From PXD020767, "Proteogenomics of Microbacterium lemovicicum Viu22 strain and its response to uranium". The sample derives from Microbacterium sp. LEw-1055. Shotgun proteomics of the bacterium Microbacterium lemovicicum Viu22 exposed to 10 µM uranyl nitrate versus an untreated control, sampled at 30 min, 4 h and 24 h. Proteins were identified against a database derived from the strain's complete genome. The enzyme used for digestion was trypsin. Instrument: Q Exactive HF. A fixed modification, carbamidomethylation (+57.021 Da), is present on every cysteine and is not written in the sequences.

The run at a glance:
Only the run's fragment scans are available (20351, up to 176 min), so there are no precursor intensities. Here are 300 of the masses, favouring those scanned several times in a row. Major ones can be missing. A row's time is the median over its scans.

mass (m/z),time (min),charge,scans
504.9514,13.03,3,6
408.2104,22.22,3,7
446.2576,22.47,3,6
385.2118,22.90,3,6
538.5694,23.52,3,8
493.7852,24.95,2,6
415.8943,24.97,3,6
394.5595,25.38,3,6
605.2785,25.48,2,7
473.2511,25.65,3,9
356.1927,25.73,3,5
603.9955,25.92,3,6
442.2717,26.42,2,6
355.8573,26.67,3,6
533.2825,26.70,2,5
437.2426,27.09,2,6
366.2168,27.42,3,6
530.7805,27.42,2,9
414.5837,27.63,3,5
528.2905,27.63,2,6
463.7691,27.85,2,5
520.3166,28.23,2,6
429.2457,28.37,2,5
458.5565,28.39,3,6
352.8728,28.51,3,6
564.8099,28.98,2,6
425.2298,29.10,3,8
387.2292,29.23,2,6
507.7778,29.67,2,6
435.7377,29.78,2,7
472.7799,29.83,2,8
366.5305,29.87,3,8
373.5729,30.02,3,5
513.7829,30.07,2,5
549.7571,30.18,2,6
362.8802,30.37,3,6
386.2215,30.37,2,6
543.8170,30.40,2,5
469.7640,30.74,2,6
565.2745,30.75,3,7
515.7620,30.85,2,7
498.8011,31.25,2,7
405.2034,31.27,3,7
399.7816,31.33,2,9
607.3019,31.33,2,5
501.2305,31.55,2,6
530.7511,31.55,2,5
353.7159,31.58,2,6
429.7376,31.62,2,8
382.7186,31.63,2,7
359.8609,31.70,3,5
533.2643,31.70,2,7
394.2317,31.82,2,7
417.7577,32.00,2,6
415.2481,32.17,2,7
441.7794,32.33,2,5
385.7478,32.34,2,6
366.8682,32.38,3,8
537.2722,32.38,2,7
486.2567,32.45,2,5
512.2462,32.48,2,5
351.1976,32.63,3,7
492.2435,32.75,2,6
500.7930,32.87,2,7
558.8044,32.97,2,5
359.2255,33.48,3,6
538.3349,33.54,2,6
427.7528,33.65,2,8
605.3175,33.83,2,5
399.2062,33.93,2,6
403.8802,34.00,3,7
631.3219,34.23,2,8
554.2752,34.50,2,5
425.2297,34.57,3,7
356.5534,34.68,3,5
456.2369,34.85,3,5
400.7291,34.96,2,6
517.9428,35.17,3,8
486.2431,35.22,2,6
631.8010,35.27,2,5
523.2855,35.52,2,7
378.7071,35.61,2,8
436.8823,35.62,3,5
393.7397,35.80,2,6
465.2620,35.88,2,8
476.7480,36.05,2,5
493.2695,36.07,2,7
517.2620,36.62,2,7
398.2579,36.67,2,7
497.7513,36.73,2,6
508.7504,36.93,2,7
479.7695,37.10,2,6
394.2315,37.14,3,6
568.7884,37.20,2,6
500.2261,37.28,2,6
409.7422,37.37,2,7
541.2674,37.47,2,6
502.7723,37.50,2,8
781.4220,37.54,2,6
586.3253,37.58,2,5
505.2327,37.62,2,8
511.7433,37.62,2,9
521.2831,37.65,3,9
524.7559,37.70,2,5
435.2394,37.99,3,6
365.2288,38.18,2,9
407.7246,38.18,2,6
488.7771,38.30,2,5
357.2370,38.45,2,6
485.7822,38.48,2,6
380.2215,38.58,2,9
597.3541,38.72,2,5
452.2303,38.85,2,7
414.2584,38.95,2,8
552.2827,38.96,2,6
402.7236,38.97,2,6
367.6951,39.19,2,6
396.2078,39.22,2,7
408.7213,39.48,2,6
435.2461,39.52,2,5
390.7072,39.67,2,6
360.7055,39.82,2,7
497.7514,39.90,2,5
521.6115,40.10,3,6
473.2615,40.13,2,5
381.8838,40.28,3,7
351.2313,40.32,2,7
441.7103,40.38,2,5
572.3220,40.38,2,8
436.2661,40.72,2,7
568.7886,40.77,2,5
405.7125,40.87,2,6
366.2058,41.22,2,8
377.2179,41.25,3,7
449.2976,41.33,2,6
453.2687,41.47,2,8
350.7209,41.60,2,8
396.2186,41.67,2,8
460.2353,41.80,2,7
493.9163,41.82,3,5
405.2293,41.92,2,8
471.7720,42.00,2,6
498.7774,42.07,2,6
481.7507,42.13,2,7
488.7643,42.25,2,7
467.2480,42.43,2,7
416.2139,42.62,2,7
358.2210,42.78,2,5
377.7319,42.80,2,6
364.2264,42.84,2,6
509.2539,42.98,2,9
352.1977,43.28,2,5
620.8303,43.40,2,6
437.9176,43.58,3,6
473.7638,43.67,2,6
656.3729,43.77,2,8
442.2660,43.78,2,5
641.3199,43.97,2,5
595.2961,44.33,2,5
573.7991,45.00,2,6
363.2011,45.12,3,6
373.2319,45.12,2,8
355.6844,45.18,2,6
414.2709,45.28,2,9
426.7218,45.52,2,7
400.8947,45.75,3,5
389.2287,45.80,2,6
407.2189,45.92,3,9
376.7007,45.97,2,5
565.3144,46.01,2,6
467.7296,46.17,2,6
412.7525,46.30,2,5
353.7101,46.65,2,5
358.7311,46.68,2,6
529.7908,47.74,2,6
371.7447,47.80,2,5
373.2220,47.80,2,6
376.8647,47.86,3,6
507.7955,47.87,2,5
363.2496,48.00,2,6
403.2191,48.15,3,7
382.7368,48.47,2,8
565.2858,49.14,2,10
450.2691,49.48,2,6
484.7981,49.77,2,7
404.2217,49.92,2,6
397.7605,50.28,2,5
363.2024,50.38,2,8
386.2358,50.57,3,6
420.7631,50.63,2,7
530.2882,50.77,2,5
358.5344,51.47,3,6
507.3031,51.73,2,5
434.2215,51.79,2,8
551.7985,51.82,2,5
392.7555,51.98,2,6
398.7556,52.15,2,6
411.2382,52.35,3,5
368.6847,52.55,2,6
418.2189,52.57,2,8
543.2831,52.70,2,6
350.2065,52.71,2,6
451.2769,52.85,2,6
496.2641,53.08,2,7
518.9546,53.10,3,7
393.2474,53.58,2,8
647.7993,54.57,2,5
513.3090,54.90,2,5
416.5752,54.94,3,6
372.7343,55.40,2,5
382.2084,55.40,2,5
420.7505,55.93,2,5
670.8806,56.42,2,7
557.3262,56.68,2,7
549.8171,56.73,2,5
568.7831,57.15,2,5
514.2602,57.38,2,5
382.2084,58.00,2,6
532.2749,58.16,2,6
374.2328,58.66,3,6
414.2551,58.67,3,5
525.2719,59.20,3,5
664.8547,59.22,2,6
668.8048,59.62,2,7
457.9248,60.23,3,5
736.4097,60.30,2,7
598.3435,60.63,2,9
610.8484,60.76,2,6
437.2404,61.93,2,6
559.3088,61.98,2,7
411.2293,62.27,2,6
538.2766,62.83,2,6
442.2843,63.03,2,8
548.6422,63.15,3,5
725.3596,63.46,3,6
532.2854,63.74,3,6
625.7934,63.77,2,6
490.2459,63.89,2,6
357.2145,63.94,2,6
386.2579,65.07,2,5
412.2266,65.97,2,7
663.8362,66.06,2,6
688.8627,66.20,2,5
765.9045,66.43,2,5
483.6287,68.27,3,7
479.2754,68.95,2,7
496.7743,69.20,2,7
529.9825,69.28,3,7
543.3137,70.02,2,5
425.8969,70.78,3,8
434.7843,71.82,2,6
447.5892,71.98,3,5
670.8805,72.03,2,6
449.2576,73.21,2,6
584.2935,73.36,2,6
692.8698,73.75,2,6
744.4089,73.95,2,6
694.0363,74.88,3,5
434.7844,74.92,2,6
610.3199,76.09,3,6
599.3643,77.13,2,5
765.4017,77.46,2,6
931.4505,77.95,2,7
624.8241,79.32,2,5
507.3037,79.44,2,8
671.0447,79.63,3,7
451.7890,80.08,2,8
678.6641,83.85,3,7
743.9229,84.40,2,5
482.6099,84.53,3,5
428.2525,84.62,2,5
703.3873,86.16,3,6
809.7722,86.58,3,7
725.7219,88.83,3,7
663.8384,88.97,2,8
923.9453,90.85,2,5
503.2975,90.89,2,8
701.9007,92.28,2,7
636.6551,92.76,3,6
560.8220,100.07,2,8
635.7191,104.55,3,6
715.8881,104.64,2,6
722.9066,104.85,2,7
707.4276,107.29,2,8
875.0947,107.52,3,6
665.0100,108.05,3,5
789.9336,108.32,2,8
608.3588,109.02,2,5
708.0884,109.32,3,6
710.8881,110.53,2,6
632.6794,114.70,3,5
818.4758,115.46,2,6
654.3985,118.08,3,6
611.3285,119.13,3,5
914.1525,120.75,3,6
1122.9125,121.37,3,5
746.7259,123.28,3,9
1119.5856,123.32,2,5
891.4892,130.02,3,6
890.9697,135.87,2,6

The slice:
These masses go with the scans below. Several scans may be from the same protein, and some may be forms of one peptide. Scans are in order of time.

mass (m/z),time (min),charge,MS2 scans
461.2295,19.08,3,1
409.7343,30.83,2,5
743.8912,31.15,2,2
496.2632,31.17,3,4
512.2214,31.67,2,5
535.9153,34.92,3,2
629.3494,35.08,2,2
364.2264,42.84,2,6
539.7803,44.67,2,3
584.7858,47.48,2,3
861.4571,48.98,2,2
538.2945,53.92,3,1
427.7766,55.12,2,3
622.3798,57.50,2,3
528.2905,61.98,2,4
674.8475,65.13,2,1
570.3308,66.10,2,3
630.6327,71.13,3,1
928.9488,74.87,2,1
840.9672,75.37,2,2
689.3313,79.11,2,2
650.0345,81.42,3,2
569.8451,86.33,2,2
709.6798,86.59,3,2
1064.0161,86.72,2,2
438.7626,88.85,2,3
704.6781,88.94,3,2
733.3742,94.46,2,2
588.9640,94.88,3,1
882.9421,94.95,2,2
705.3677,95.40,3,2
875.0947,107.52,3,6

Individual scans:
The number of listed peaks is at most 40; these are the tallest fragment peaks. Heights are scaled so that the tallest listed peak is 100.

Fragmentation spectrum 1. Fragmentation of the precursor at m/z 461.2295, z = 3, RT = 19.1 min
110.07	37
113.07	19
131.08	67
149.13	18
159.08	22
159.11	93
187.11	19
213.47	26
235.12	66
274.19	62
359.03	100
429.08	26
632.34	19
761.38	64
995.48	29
Fragment ions:
y2: 274.19
y5: 632.34
y6: 761.38
b2: 159.08
a2: 131.08
SV-CO internal: 159.11
SV internal: 187.11
PH internal: 235.12
immonium H: 110.07
Possible identities:
1) ASVEPHEQTEVR	good

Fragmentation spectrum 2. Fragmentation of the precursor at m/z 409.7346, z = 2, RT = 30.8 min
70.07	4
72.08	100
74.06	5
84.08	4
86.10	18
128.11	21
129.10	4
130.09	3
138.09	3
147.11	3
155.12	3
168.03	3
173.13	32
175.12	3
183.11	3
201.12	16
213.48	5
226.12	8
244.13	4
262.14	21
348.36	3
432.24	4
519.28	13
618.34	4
Fragment ions:
y1: 147.11
y2: 262.14
y4: 432.24
y5: 519.28
y6: 618.34
b2: 201.12
y1-H2O: 129.10
y1-NH3: 130.09
y2-H2O: 244.13
b2-H2O: 183.11
a2: 173.13
immonium V: 72.08
immonium T: 74.06
immonium K-NH3: 84.08
immonium L/I: 86.10
Possible identities:
1) VTVSGIDK	firm

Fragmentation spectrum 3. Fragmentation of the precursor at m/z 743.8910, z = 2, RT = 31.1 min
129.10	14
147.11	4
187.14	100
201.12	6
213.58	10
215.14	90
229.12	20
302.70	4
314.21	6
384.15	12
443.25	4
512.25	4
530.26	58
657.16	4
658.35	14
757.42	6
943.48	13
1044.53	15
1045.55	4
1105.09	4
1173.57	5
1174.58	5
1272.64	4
Fragment ions:
y1: 147.11
y5: 530.26
y6: 658.35
y7: 757.42
y9: 943.48
y10: 1044.53
y11: 1173.57
y12: 1272.64
b2: 215.14
b3: 314.21
b4: 443.25
y1-H2O: 129.10
y5-H2O: 512.25
a2: 187.14
VE-CO internal: 201.12
VE internal: 229.12
PGND internal: 384.15
y11 13C: 1174.58
Possible identities:
1) TLVETGEVKPGNDK	firm

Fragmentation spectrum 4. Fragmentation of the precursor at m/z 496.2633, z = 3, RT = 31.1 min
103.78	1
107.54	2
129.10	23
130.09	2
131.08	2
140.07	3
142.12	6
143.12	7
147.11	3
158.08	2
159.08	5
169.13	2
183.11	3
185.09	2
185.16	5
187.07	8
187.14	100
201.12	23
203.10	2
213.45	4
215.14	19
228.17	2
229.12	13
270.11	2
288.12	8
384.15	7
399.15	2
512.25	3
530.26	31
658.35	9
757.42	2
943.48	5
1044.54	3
Same neutral mass as scan 3, at another charge and at about the same time. The peaks in common include that scan's b2, y1, y5, y6, y7, y9 and y10.
Fragment ions:
y1: 147.11
y5: 530.26
y6: 658.35
y7: 757.42
y9: 943.48
y10: 1044.54
b2: 215.14
y1-H2O: 129.10
y1-NH3: 130.09
y5-H2O: 512.25
a2: 187.14
TG-CO internal: 131.08
TG internal: 159.08
GE internal: 187.07
VE-CO internal: 201.12
VK internal: 228.17
VE internal: 229.12
ETG-H2O internal: 270.11
ETG internal: 288.12
PGND internal: 384.15
Possible identities:
1) TLVETGEVKPGNDK	firm

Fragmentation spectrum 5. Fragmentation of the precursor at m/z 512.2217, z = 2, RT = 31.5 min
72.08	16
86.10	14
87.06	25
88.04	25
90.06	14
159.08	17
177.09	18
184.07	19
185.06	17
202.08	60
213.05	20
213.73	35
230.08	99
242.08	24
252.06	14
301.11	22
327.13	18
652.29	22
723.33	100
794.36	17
Fragment ions: none
Possible identities: no peptide assigned

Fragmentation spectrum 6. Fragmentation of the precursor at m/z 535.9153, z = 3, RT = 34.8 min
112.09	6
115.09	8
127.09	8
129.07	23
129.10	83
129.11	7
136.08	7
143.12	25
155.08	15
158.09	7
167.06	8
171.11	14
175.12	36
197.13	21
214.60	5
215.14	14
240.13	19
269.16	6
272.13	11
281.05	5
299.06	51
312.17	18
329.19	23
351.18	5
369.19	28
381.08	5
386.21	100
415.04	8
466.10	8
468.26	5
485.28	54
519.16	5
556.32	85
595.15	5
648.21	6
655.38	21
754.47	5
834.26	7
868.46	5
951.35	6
Fragment ions: none
Possible identities: no reliable match

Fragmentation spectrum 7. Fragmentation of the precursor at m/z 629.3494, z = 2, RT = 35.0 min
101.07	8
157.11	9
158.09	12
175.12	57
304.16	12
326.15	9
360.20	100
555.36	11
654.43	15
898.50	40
Fragment ions:
y1: 175.12
y3: 360.20
b5: 555.36
b6: 654.43
b8: 898.50
y1-H2O: 157.11
y1-NH3: 158.09
immonium Q: 101.07
Possible identities:
1) RATLLVEDGQR	good

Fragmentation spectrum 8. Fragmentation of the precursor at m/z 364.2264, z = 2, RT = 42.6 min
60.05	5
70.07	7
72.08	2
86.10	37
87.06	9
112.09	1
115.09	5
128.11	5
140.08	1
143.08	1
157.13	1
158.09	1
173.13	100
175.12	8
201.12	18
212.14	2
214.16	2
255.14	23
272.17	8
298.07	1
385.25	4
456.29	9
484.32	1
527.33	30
Fragment ions:
y1: 175.12
y2: 272.17
y3: 385.25
y5: 527.33
b2: 201.12
y1-NH3: 158.09
y2-NH3: 255.14
a1: 60.05
a2: 173.13
AA-CO internal: 115.09
AA internal: 143.08
immonium P: 70.07
immonium L/I: 86.10
immonium R-NH3: 112.09
Possible identities:
1) SLAALPR	firm

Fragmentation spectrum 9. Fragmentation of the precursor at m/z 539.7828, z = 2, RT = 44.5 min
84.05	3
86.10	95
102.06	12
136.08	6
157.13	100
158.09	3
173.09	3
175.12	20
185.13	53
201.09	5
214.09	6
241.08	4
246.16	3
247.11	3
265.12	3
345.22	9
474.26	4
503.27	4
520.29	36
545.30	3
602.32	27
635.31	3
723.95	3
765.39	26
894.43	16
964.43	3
Fragment ions:
y1: 175.12
y2: 246.16
y3: 345.22
y4: 474.26
y5: 545.30
y6: 602.32
y7: 765.39
y8: 894.43
b2: 185.13
y1-NH3: 158.09
a2: 157.13
AE-CO internal: 173.09
AE internal: 201.09
immonium E-H2O: 84.05
immonium L/I: 86.10
immonium E: 102.06
immonium Y: 136.08
Possible identities:
1) ALEYGAEVAR	firm

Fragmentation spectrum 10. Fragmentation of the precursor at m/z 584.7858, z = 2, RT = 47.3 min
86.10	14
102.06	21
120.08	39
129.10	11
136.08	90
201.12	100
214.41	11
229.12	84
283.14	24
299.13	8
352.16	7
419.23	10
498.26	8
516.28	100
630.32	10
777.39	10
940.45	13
Fragment ions:
y5: 419.23
y6: 516.28
y7: 630.32
y8: 777.39
y9: 940.45
b2: 229.12
y1-H2O: 129.10
a2: 201.12
PGGS internal: 299.13
immonium E: 102.06
immonium F: 120.08
immonium Y: 136.08
Possible identities:
1) VEYFNPGGSAK	firm

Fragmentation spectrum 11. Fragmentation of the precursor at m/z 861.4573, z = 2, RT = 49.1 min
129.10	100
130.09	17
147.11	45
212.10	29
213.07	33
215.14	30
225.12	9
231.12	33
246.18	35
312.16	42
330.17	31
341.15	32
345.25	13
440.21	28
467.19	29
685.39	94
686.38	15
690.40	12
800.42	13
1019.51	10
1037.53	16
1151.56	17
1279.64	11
Fragment ions:
y1: 147.11
y2: 246.18
y3: 345.25
y6: 685.39
y7: 800.42
y10: 1151.56
y11: 1279.64
b3: 330.17
b9: 1037.53
y1-H2O: 129.10
y1-NH3: 130.09
b2-H2O: 225.12
b3-H2O: 312.16
b6-H2O: 690.40
b9-H2O: 1019.51
a2: 215.14
PN internal: 212.10
PNE internal: 341.15
PNEV internal: 440.21
HDVD internal: 467.19
Possible identities:
1) ELSIKHDVDPNEVVK	firm

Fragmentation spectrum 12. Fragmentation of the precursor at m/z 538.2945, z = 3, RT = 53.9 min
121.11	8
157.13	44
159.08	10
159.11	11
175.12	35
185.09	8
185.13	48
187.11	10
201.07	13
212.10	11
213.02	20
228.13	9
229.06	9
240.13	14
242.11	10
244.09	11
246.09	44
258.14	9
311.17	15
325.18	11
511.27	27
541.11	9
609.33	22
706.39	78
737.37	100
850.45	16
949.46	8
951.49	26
Fragment ions: none
Possible identities: not identified

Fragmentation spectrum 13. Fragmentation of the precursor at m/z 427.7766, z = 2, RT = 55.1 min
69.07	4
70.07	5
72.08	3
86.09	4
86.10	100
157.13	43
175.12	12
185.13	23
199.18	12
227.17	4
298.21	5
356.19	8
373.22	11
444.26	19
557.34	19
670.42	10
Fragment ions:
y1: 175.12
y3: 373.22
y4: 444.26
y5: 557.34
y6: 670.42
b2: 185.13
b3: 298.21
y3-NH3: 356.19
a2: 157.13
LI-CO internal: 199.18
LI internal: 227.17
immonium P: 70.07
immonium L/I: 86.10
Possible identities:
1) ALILAPTR	good
2) AIILAPTR	speculative
The I/L forms fit the peaks equally well.

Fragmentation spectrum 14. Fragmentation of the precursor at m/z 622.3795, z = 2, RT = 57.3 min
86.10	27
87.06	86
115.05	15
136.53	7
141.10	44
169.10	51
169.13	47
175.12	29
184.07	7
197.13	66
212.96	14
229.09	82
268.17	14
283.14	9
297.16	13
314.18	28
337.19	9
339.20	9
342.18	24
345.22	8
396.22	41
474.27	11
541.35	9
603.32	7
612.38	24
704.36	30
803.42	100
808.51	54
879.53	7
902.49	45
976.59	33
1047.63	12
Fragment ions:
y1: 175.12
y5: 541.35
y6: 612.38
y8: 808.51
y9: 879.53
y10: 976.59
y11: 1047.63
b2: 197.13
b3: 268.17
a2: 169.13
PAPA internal: 337.19
APVA internal: 339.20
Possible identities:
1) VPAPAPVAVAPVR	firm
Likely co-fragmented peptide: GGNLVVTEEGIR [z=2] - b2 115.05, b3 229.09, b4 342.18, y3 345.22, y4 474.27, y6 704.36, y7 803.42, y8 902.49

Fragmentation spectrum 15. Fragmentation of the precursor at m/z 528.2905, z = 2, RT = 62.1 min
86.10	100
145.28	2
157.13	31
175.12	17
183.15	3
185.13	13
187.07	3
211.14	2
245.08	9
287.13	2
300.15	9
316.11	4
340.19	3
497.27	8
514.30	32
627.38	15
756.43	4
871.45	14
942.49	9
Fragment ions:
y1: 175.12
y4: 514.30
y5: 627.38
y6: 756.43
y7: 871.45
y8: 942.49
b2: 185.13
b3: 300.15
y2-NH3: 287.13
y4-NH3: 497.27
a2: 157.13
LP-CO internal: 183.15
AD internal: 187.07
LP internal: 211.14
DE internal: 245.08
ADE internal: 316.11
ELP internal: 340.19
immonium L/I: 86.10
Possible identities:
1) LADELPIER	firm

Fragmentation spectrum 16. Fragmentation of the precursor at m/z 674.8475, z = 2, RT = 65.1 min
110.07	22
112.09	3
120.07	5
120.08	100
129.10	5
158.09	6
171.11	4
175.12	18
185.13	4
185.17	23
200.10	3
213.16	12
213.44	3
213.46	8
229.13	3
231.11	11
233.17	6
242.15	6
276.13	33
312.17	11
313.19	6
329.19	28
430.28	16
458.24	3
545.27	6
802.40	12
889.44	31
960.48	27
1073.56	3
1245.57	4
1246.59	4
Fragment ions:
y1: 175.12
y3: 329.19
y4: 458.24
y5: 545.27
y8: 802.40
y9: 889.44
y10: 960.48
y11: 1073.56
b3: 276.13
y1-NH3: 158.09
y3-NH3: 312.17
LA internal: 185.13
immonium R-NH3: 112.09
immonium F: 120.08
Possible identities:
1) GAFLASGSLSEPGR	firm

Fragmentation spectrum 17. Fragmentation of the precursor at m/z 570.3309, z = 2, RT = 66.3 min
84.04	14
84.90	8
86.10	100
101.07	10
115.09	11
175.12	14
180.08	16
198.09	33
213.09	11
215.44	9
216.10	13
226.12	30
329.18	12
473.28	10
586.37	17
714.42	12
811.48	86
Fragment ions:
y1: 175.12
y4: 473.28
y5: 586.37
y6: 714.42
y7: 811.48
b2: 216.10
b3: 329.18
b2-H2O: 198.09
a1: 101.07
PQ internal: 226.12
immonium Q-NH3: 84.04
immonium L/I: 86.10
Possible identities:
1) QSLPQLQGLR	firm

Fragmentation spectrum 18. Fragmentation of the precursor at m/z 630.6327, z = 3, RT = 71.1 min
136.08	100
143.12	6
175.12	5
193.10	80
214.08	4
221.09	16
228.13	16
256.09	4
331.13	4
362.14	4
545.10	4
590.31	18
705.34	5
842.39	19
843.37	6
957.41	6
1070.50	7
Fragment ions:
y1: 175.12
y6: 590.31
y7: 705.34
y8: 842.39
y9: 957.41
y10: 1070.50
b2: 221.09
a2: 193.10
AGV internal: 228.13
immonium Y: 136.08
Possible identities:
1) GYDSAGVAVIDHDGGLGMR	good

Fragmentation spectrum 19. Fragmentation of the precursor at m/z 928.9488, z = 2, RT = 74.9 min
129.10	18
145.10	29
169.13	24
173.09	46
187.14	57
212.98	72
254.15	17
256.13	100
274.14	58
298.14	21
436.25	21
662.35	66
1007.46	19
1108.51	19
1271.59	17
Fragment ions:
y4: 436.25
y6: 662.35
y9: 1007.46
y10: 1108.51
y11: 1271.59
b2: 173.09
b3: 274.14
y1-H2O: 129.10
b3-H2O: 256.13
a2: 145.10
PEA internal: 298.14
Possible identities:
1) TATIQAYTDETPEAFAK	good

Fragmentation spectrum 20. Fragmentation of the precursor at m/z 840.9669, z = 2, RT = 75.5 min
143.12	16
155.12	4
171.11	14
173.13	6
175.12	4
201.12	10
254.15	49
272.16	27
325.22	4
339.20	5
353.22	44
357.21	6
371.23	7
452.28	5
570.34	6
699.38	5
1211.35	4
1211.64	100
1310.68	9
Fragment ions:
y1: 175.12
y6: 570.34
y7: 699.38
y13: 1211.64
b2: 171.11
b3: 272.16
b4: 371.23
b3-H2O: 254.15
b4-H2O: 353.22
b5-H2O: 452.28
a2: 143.12
TV-CO internal: 173.13
TV internal: 201.12
Possible identities:
1) GITVVPGSGTLEAGPAVR	good

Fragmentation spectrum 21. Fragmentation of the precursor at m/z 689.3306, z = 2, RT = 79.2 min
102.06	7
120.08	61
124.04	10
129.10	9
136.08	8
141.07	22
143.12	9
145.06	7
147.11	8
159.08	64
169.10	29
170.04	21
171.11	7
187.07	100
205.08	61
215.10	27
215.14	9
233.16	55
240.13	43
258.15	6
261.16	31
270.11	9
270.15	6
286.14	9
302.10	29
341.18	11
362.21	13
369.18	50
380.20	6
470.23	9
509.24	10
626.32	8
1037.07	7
Fragment ions:
y2: 205.08
b2: 261.16
b3: 362.21
y2-H2O: 187.07
a2: 233.16
SA-H2O internal: 141.07
AV-CO internal: 143.12
SA internal: 159.08
PA internal: 169.10
AV internal: 171.11
VD internal: 215.10
LT internal: 215.14
PAA internal: 240.13
SAV internal: 258.15
TPA internal: 270.15
AVD internal: 286.14
DAD internal: 302.10
TPAA internal: 341.18
PAAE internal: 369.18
immonium E: 102.06
immonium F: 120.08
Possible identities:
1) FLTPAAESAVDADA	tentative

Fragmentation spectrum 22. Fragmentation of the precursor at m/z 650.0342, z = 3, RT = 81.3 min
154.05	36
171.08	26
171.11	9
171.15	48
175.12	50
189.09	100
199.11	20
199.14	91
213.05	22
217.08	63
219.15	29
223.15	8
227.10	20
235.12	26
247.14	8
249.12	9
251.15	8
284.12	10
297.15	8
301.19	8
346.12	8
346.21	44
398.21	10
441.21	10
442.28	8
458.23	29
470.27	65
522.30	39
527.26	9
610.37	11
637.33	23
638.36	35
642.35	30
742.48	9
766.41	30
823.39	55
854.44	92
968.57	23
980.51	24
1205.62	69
Fragment ions:
y6: 742.48
y8: 968.57
b4: 470.27
b6: 638.36
b7: 766.41
b9: 980.51
a4: 442.28
a6: 610.37
Possible identities:
1) RLAEPAQVDPELLQQLK	good
Likely co-fragmented peptide: SEEFLHPTAIGEDTFVR [z=3] - y1 175.12, b2 217.08, b3 346.12, y4 522.30, y5 637.33, y7 823.39, y11 1205.62

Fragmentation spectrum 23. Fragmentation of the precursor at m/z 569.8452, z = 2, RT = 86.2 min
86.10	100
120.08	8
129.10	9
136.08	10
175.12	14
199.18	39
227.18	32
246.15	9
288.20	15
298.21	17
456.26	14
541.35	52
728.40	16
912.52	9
Fragment ions:
y1: 175.12
y2: 288.20
y6: 728.40
y8: 912.52
b2: 227.18
b3: 298.21
a2: 199.18
immonium L/I: 86.10
Possible identities:
1) IIAIPVEDLR	firm

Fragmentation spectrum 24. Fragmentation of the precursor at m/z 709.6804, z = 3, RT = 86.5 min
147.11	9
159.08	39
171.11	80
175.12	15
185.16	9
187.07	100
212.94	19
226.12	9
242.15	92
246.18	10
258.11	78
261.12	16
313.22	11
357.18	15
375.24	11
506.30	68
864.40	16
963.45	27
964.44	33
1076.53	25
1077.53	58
Fragment ions:
y1: 147.11
y2: 246.18
y4: 506.30
b2: 187.07
b3: 258.11
b4: 357.18
a2: 159.08
AV internal: 171.11
AAV internal: 242.15
PY internal: 261.12
Possible identities:
1) DAAVAGLASTATYAGDADPYVK	good

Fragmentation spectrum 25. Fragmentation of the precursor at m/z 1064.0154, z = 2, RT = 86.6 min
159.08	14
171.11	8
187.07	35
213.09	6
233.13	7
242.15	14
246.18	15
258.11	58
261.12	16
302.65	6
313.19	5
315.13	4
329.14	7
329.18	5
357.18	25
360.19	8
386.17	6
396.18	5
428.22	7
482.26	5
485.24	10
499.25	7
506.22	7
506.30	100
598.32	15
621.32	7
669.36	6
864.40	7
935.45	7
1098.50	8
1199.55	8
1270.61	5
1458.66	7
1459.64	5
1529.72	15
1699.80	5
Same neutral mass as scan 24, in a different charge state and at about the same time. The peaks in common include that scan's b2, b3, b4, y2 and y4.
Fragment ions:
y2: 246.18
y4: 506.30
y5: 621.32
y8: 864.40
y9: 935.45
y10: 1098.50
y11: 1199.55
y12: 1270.61
y14: 1458.66
y15: 1529.72
y17: 1699.80
b2: 187.07
b3: 258.11
b4: 357.18
b5: 428.22
b6: 485.24
b7: 598.32
b8: 669.36
a2: 159.08
a4: 329.18
AV internal: 171.11
DP internal: 213.09
PY-CO internal: 233.13
AAV internal: 242.15
PY internal: 261.12
AAVA internal: 313.19
AGDA internal: 315.13
PYV internal: 360.19
Possible identities:
1) DAAVAGLASTATYAGDADPYVK	firm

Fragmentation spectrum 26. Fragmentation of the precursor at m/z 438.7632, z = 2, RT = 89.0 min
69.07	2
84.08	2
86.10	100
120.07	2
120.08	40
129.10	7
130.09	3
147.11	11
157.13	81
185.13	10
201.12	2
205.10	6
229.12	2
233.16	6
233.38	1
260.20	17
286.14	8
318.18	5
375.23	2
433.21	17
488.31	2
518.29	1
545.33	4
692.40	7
Fragment ions:
y1: 147.11
y2: 260.20
y3: 375.23
y4: 488.31
y5: 545.33
y6: 692.40
b2: 185.13
y1-H2O: 129.10
y1-NH3: 130.09
a2: 157.13
LD-CO internal: 201.12
FG internal: 205.10
LD internal: 229.12
GLD internal: 286.14
IFG internal: 318.18
FGLD internal: 433.21
immonium K-NH3: 84.08
immonium L/I: 86.10
immonium F: 120.08
Possible identities:
1) AIFGLDIK	firm

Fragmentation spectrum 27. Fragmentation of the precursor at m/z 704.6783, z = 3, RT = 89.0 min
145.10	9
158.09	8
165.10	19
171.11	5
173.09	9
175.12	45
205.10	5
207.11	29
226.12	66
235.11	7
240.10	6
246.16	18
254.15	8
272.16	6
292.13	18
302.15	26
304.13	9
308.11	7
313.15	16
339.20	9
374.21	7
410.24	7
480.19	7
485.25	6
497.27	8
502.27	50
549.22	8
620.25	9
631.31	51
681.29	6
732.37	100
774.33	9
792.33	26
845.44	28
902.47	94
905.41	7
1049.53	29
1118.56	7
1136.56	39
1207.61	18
Fragment ions:
y1: 175.12
y2: 246.16
y3: 374.21
y4: 502.27
y5: 631.31
y6: 732.37
y7: 845.44
y8: 902.47
y9: 1049.53
y10: 1136.56
y11: 1207.61
b2: 173.09
b4: 480.19
b7: 792.33
b8: 905.41
y1-NH3: 158.09
y4-NH3: 485.25
y10-H2O: 1118.56
b3-H2O: 302.15
b5-H2O: 549.22
b7-H2O: 774.33
a2: 145.10
GL internal: 171.11
FG internal: 205.10
SF-CO internal: 207.11
PQ internal: 226.12
SF internal: 235.11
IAS-H2O internal: 254.15
IAS internal: 272.16
SFG internal: 292.13
FC internal: 308.11
SPQ internal: 313.15
PQI internal: 339.20
PQIA internal: 410.24
PQIAS internal: 497.27
Possible identities:
1) ATFCSPQIASFGLTEQQAR	firm

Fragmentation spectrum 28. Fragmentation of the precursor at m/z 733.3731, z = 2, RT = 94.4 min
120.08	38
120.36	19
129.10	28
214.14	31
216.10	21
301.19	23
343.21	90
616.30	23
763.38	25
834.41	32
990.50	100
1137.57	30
Fragment ions:
y3: 343.21
y6: 616.30
y7: 763.38
y8: 834.41
y10: 990.50
y11: 1137.57
b3: 216.10
immonium F: 120.08
Possible identities:
1) AGSLFGVAFSADAPR	firm

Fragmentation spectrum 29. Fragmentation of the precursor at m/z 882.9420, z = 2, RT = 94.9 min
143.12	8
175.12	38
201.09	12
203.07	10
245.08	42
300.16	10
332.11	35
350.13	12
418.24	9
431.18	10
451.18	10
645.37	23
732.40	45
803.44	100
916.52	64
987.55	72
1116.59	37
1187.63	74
Fragment ions:
y1: 175.12
y4: 418.24
y7: 645.37
y8: 732.40
y9: 803.44
y10: 916.52
y11: 987.55
y12: 1116.59
y13: 1187.63
b3: 350.13
AE internal: 201.09
SD internal: 203.07
DE internal: 245.08
SDEV internal: 431.18
Possible identities:
1) FSDEVAEALASGAVTAAR	firm

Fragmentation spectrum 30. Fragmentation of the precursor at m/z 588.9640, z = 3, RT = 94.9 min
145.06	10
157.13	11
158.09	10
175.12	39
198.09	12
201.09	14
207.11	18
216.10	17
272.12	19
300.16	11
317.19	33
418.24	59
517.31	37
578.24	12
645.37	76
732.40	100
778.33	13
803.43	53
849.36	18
The same neutral mass as scan 29, in a different charge state and at about the same time. Recurring here: scan 29's y1, y4, y7, y8 and y9.
Fragment ions:
y1: 175.12
y3: 317.19
y4: 418.24
y5: 517.31
y7: 645.37
y8: 732.40
y9: 803.43
b5: 578.24
b7: 778.33
b8: 849.36
y1-NH3: 158.09
y3-NH3: 300.16
a2: 207.11
SG internal: 145.06
ASG-H2O internal: 198.09
AE internal: 201.09
ASG internal: 216.10
AEA internal: 272.12
Possible identities:
1) FSDEVAEALASGAVTAAR	firm

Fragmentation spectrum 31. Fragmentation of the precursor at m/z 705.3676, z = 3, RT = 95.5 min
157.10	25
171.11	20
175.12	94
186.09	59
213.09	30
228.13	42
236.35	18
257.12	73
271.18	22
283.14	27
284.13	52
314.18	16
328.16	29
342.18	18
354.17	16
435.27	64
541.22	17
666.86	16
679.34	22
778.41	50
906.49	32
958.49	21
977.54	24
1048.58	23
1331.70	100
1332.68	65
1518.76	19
Fragment ions:
y1: 175.12
y3: 435.27
y5: 679.34
y6: 778.41
y7: 906.49
y8: 977.54
y9: 1048.58
y12: 1331.70
b2: 157.10
IG internal: 171.11
GGA internal: 186.09
DP internal: 213.09
IGG internal: 228.13
GGAA internal: 257.12
AAK internal: 271.18
ADP internal: 284.13
Possible identities:
1) GVIGGAAAADPDAAAKVEDLFR	good

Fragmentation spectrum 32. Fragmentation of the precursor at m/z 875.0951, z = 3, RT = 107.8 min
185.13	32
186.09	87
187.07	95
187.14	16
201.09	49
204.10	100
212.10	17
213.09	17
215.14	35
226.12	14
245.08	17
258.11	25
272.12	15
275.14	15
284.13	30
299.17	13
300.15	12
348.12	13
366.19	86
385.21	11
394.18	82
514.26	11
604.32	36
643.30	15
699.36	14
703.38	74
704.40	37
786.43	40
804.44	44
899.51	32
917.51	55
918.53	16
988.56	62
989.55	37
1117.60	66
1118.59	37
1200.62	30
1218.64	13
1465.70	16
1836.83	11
Fragment ions:
y2: 204.10
y3: 275.14
b4: 394.18
b6: 604.32
b7: 703.38
b8: 804.44
b9: 917.51
b10: 988.56
b11: 1117.60
b12: 1218.64
b18: 1836.83
y2-H2O: 186.09
y2-NH3: 187.07
y3-NH3: 258.11
y8-H2O 2+: 385.21
b8-H2O: 786.43
b9-H2O: 899.51
b12-H2O: 1200.62
a4: 366.19
LA internal: 185.13
TL-CO internal: 187.14
AE internal: 201.09
TL internal: 215.14
DE internal: 245.08
AAE internal: 272.12
LAN internal: 299.17
TMD internal: 348.12
Possible identities:
1) AANHPLVTLAETMDEGADKAAELANA	good

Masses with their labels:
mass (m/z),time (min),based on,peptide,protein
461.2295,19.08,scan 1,ASVEPHEQTEVR,-
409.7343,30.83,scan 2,VTVSGIDK,-
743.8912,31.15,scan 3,TLVETGEVKPGNDK,-
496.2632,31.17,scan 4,TLVETGEVKPGNDK,-
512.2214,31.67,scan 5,no label,-
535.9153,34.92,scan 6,no label,-
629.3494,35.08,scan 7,RATLLVEDGQR,-
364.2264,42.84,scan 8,SLAALPR,-
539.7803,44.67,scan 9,ALEYGAEVAR,-
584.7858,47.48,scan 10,VEYFNPGGSAK,-
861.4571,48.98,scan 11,ELSIKHDVDPNEVVK,-
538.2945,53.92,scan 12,no label,-
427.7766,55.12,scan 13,ALILAPTR,DEAD/DEAH box helicase (A0AAD3X2T5)
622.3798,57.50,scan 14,VPAPAPVAVAPVR,-
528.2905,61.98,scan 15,LADELPIER,-
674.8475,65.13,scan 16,GAFLASGSLSEPGR,-
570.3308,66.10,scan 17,QSLPQLQGLR,-
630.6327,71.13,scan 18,GYDSAGVAVIDHDGGLGMR,-
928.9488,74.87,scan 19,TATIQAYTDETPEAFAK,-
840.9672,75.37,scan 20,GITVVPGSGTLEAGPAVR,-
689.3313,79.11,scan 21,FLTPAAESAVDADA (uncertain),-
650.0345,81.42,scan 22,RLAEPAQVDPELLQQLK,DtxR family transcriptional regulator (A0A4Y3QJ04)
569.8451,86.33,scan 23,IIAIPVEDLR,-
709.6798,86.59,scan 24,DAAVAGLASTATYAGDADPYVK,-
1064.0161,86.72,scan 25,DAAVAGLASTATYAGDADPYVK,-
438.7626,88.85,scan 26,AIFGLDIK,-
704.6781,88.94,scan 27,ATFCSPQIASFGLTEQQAR,-
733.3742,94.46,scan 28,AGSLFGVAFSADAPR,-
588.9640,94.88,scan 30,FSDEVAEALASGAVTAAR,-
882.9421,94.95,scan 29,FSDEVAEALASGAVTAAR,-
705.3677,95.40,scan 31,GVIGGAAAADPDAAAKVEDLFR,-
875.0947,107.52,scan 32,AANHPLVTLAETMDEGADKAAELANA,-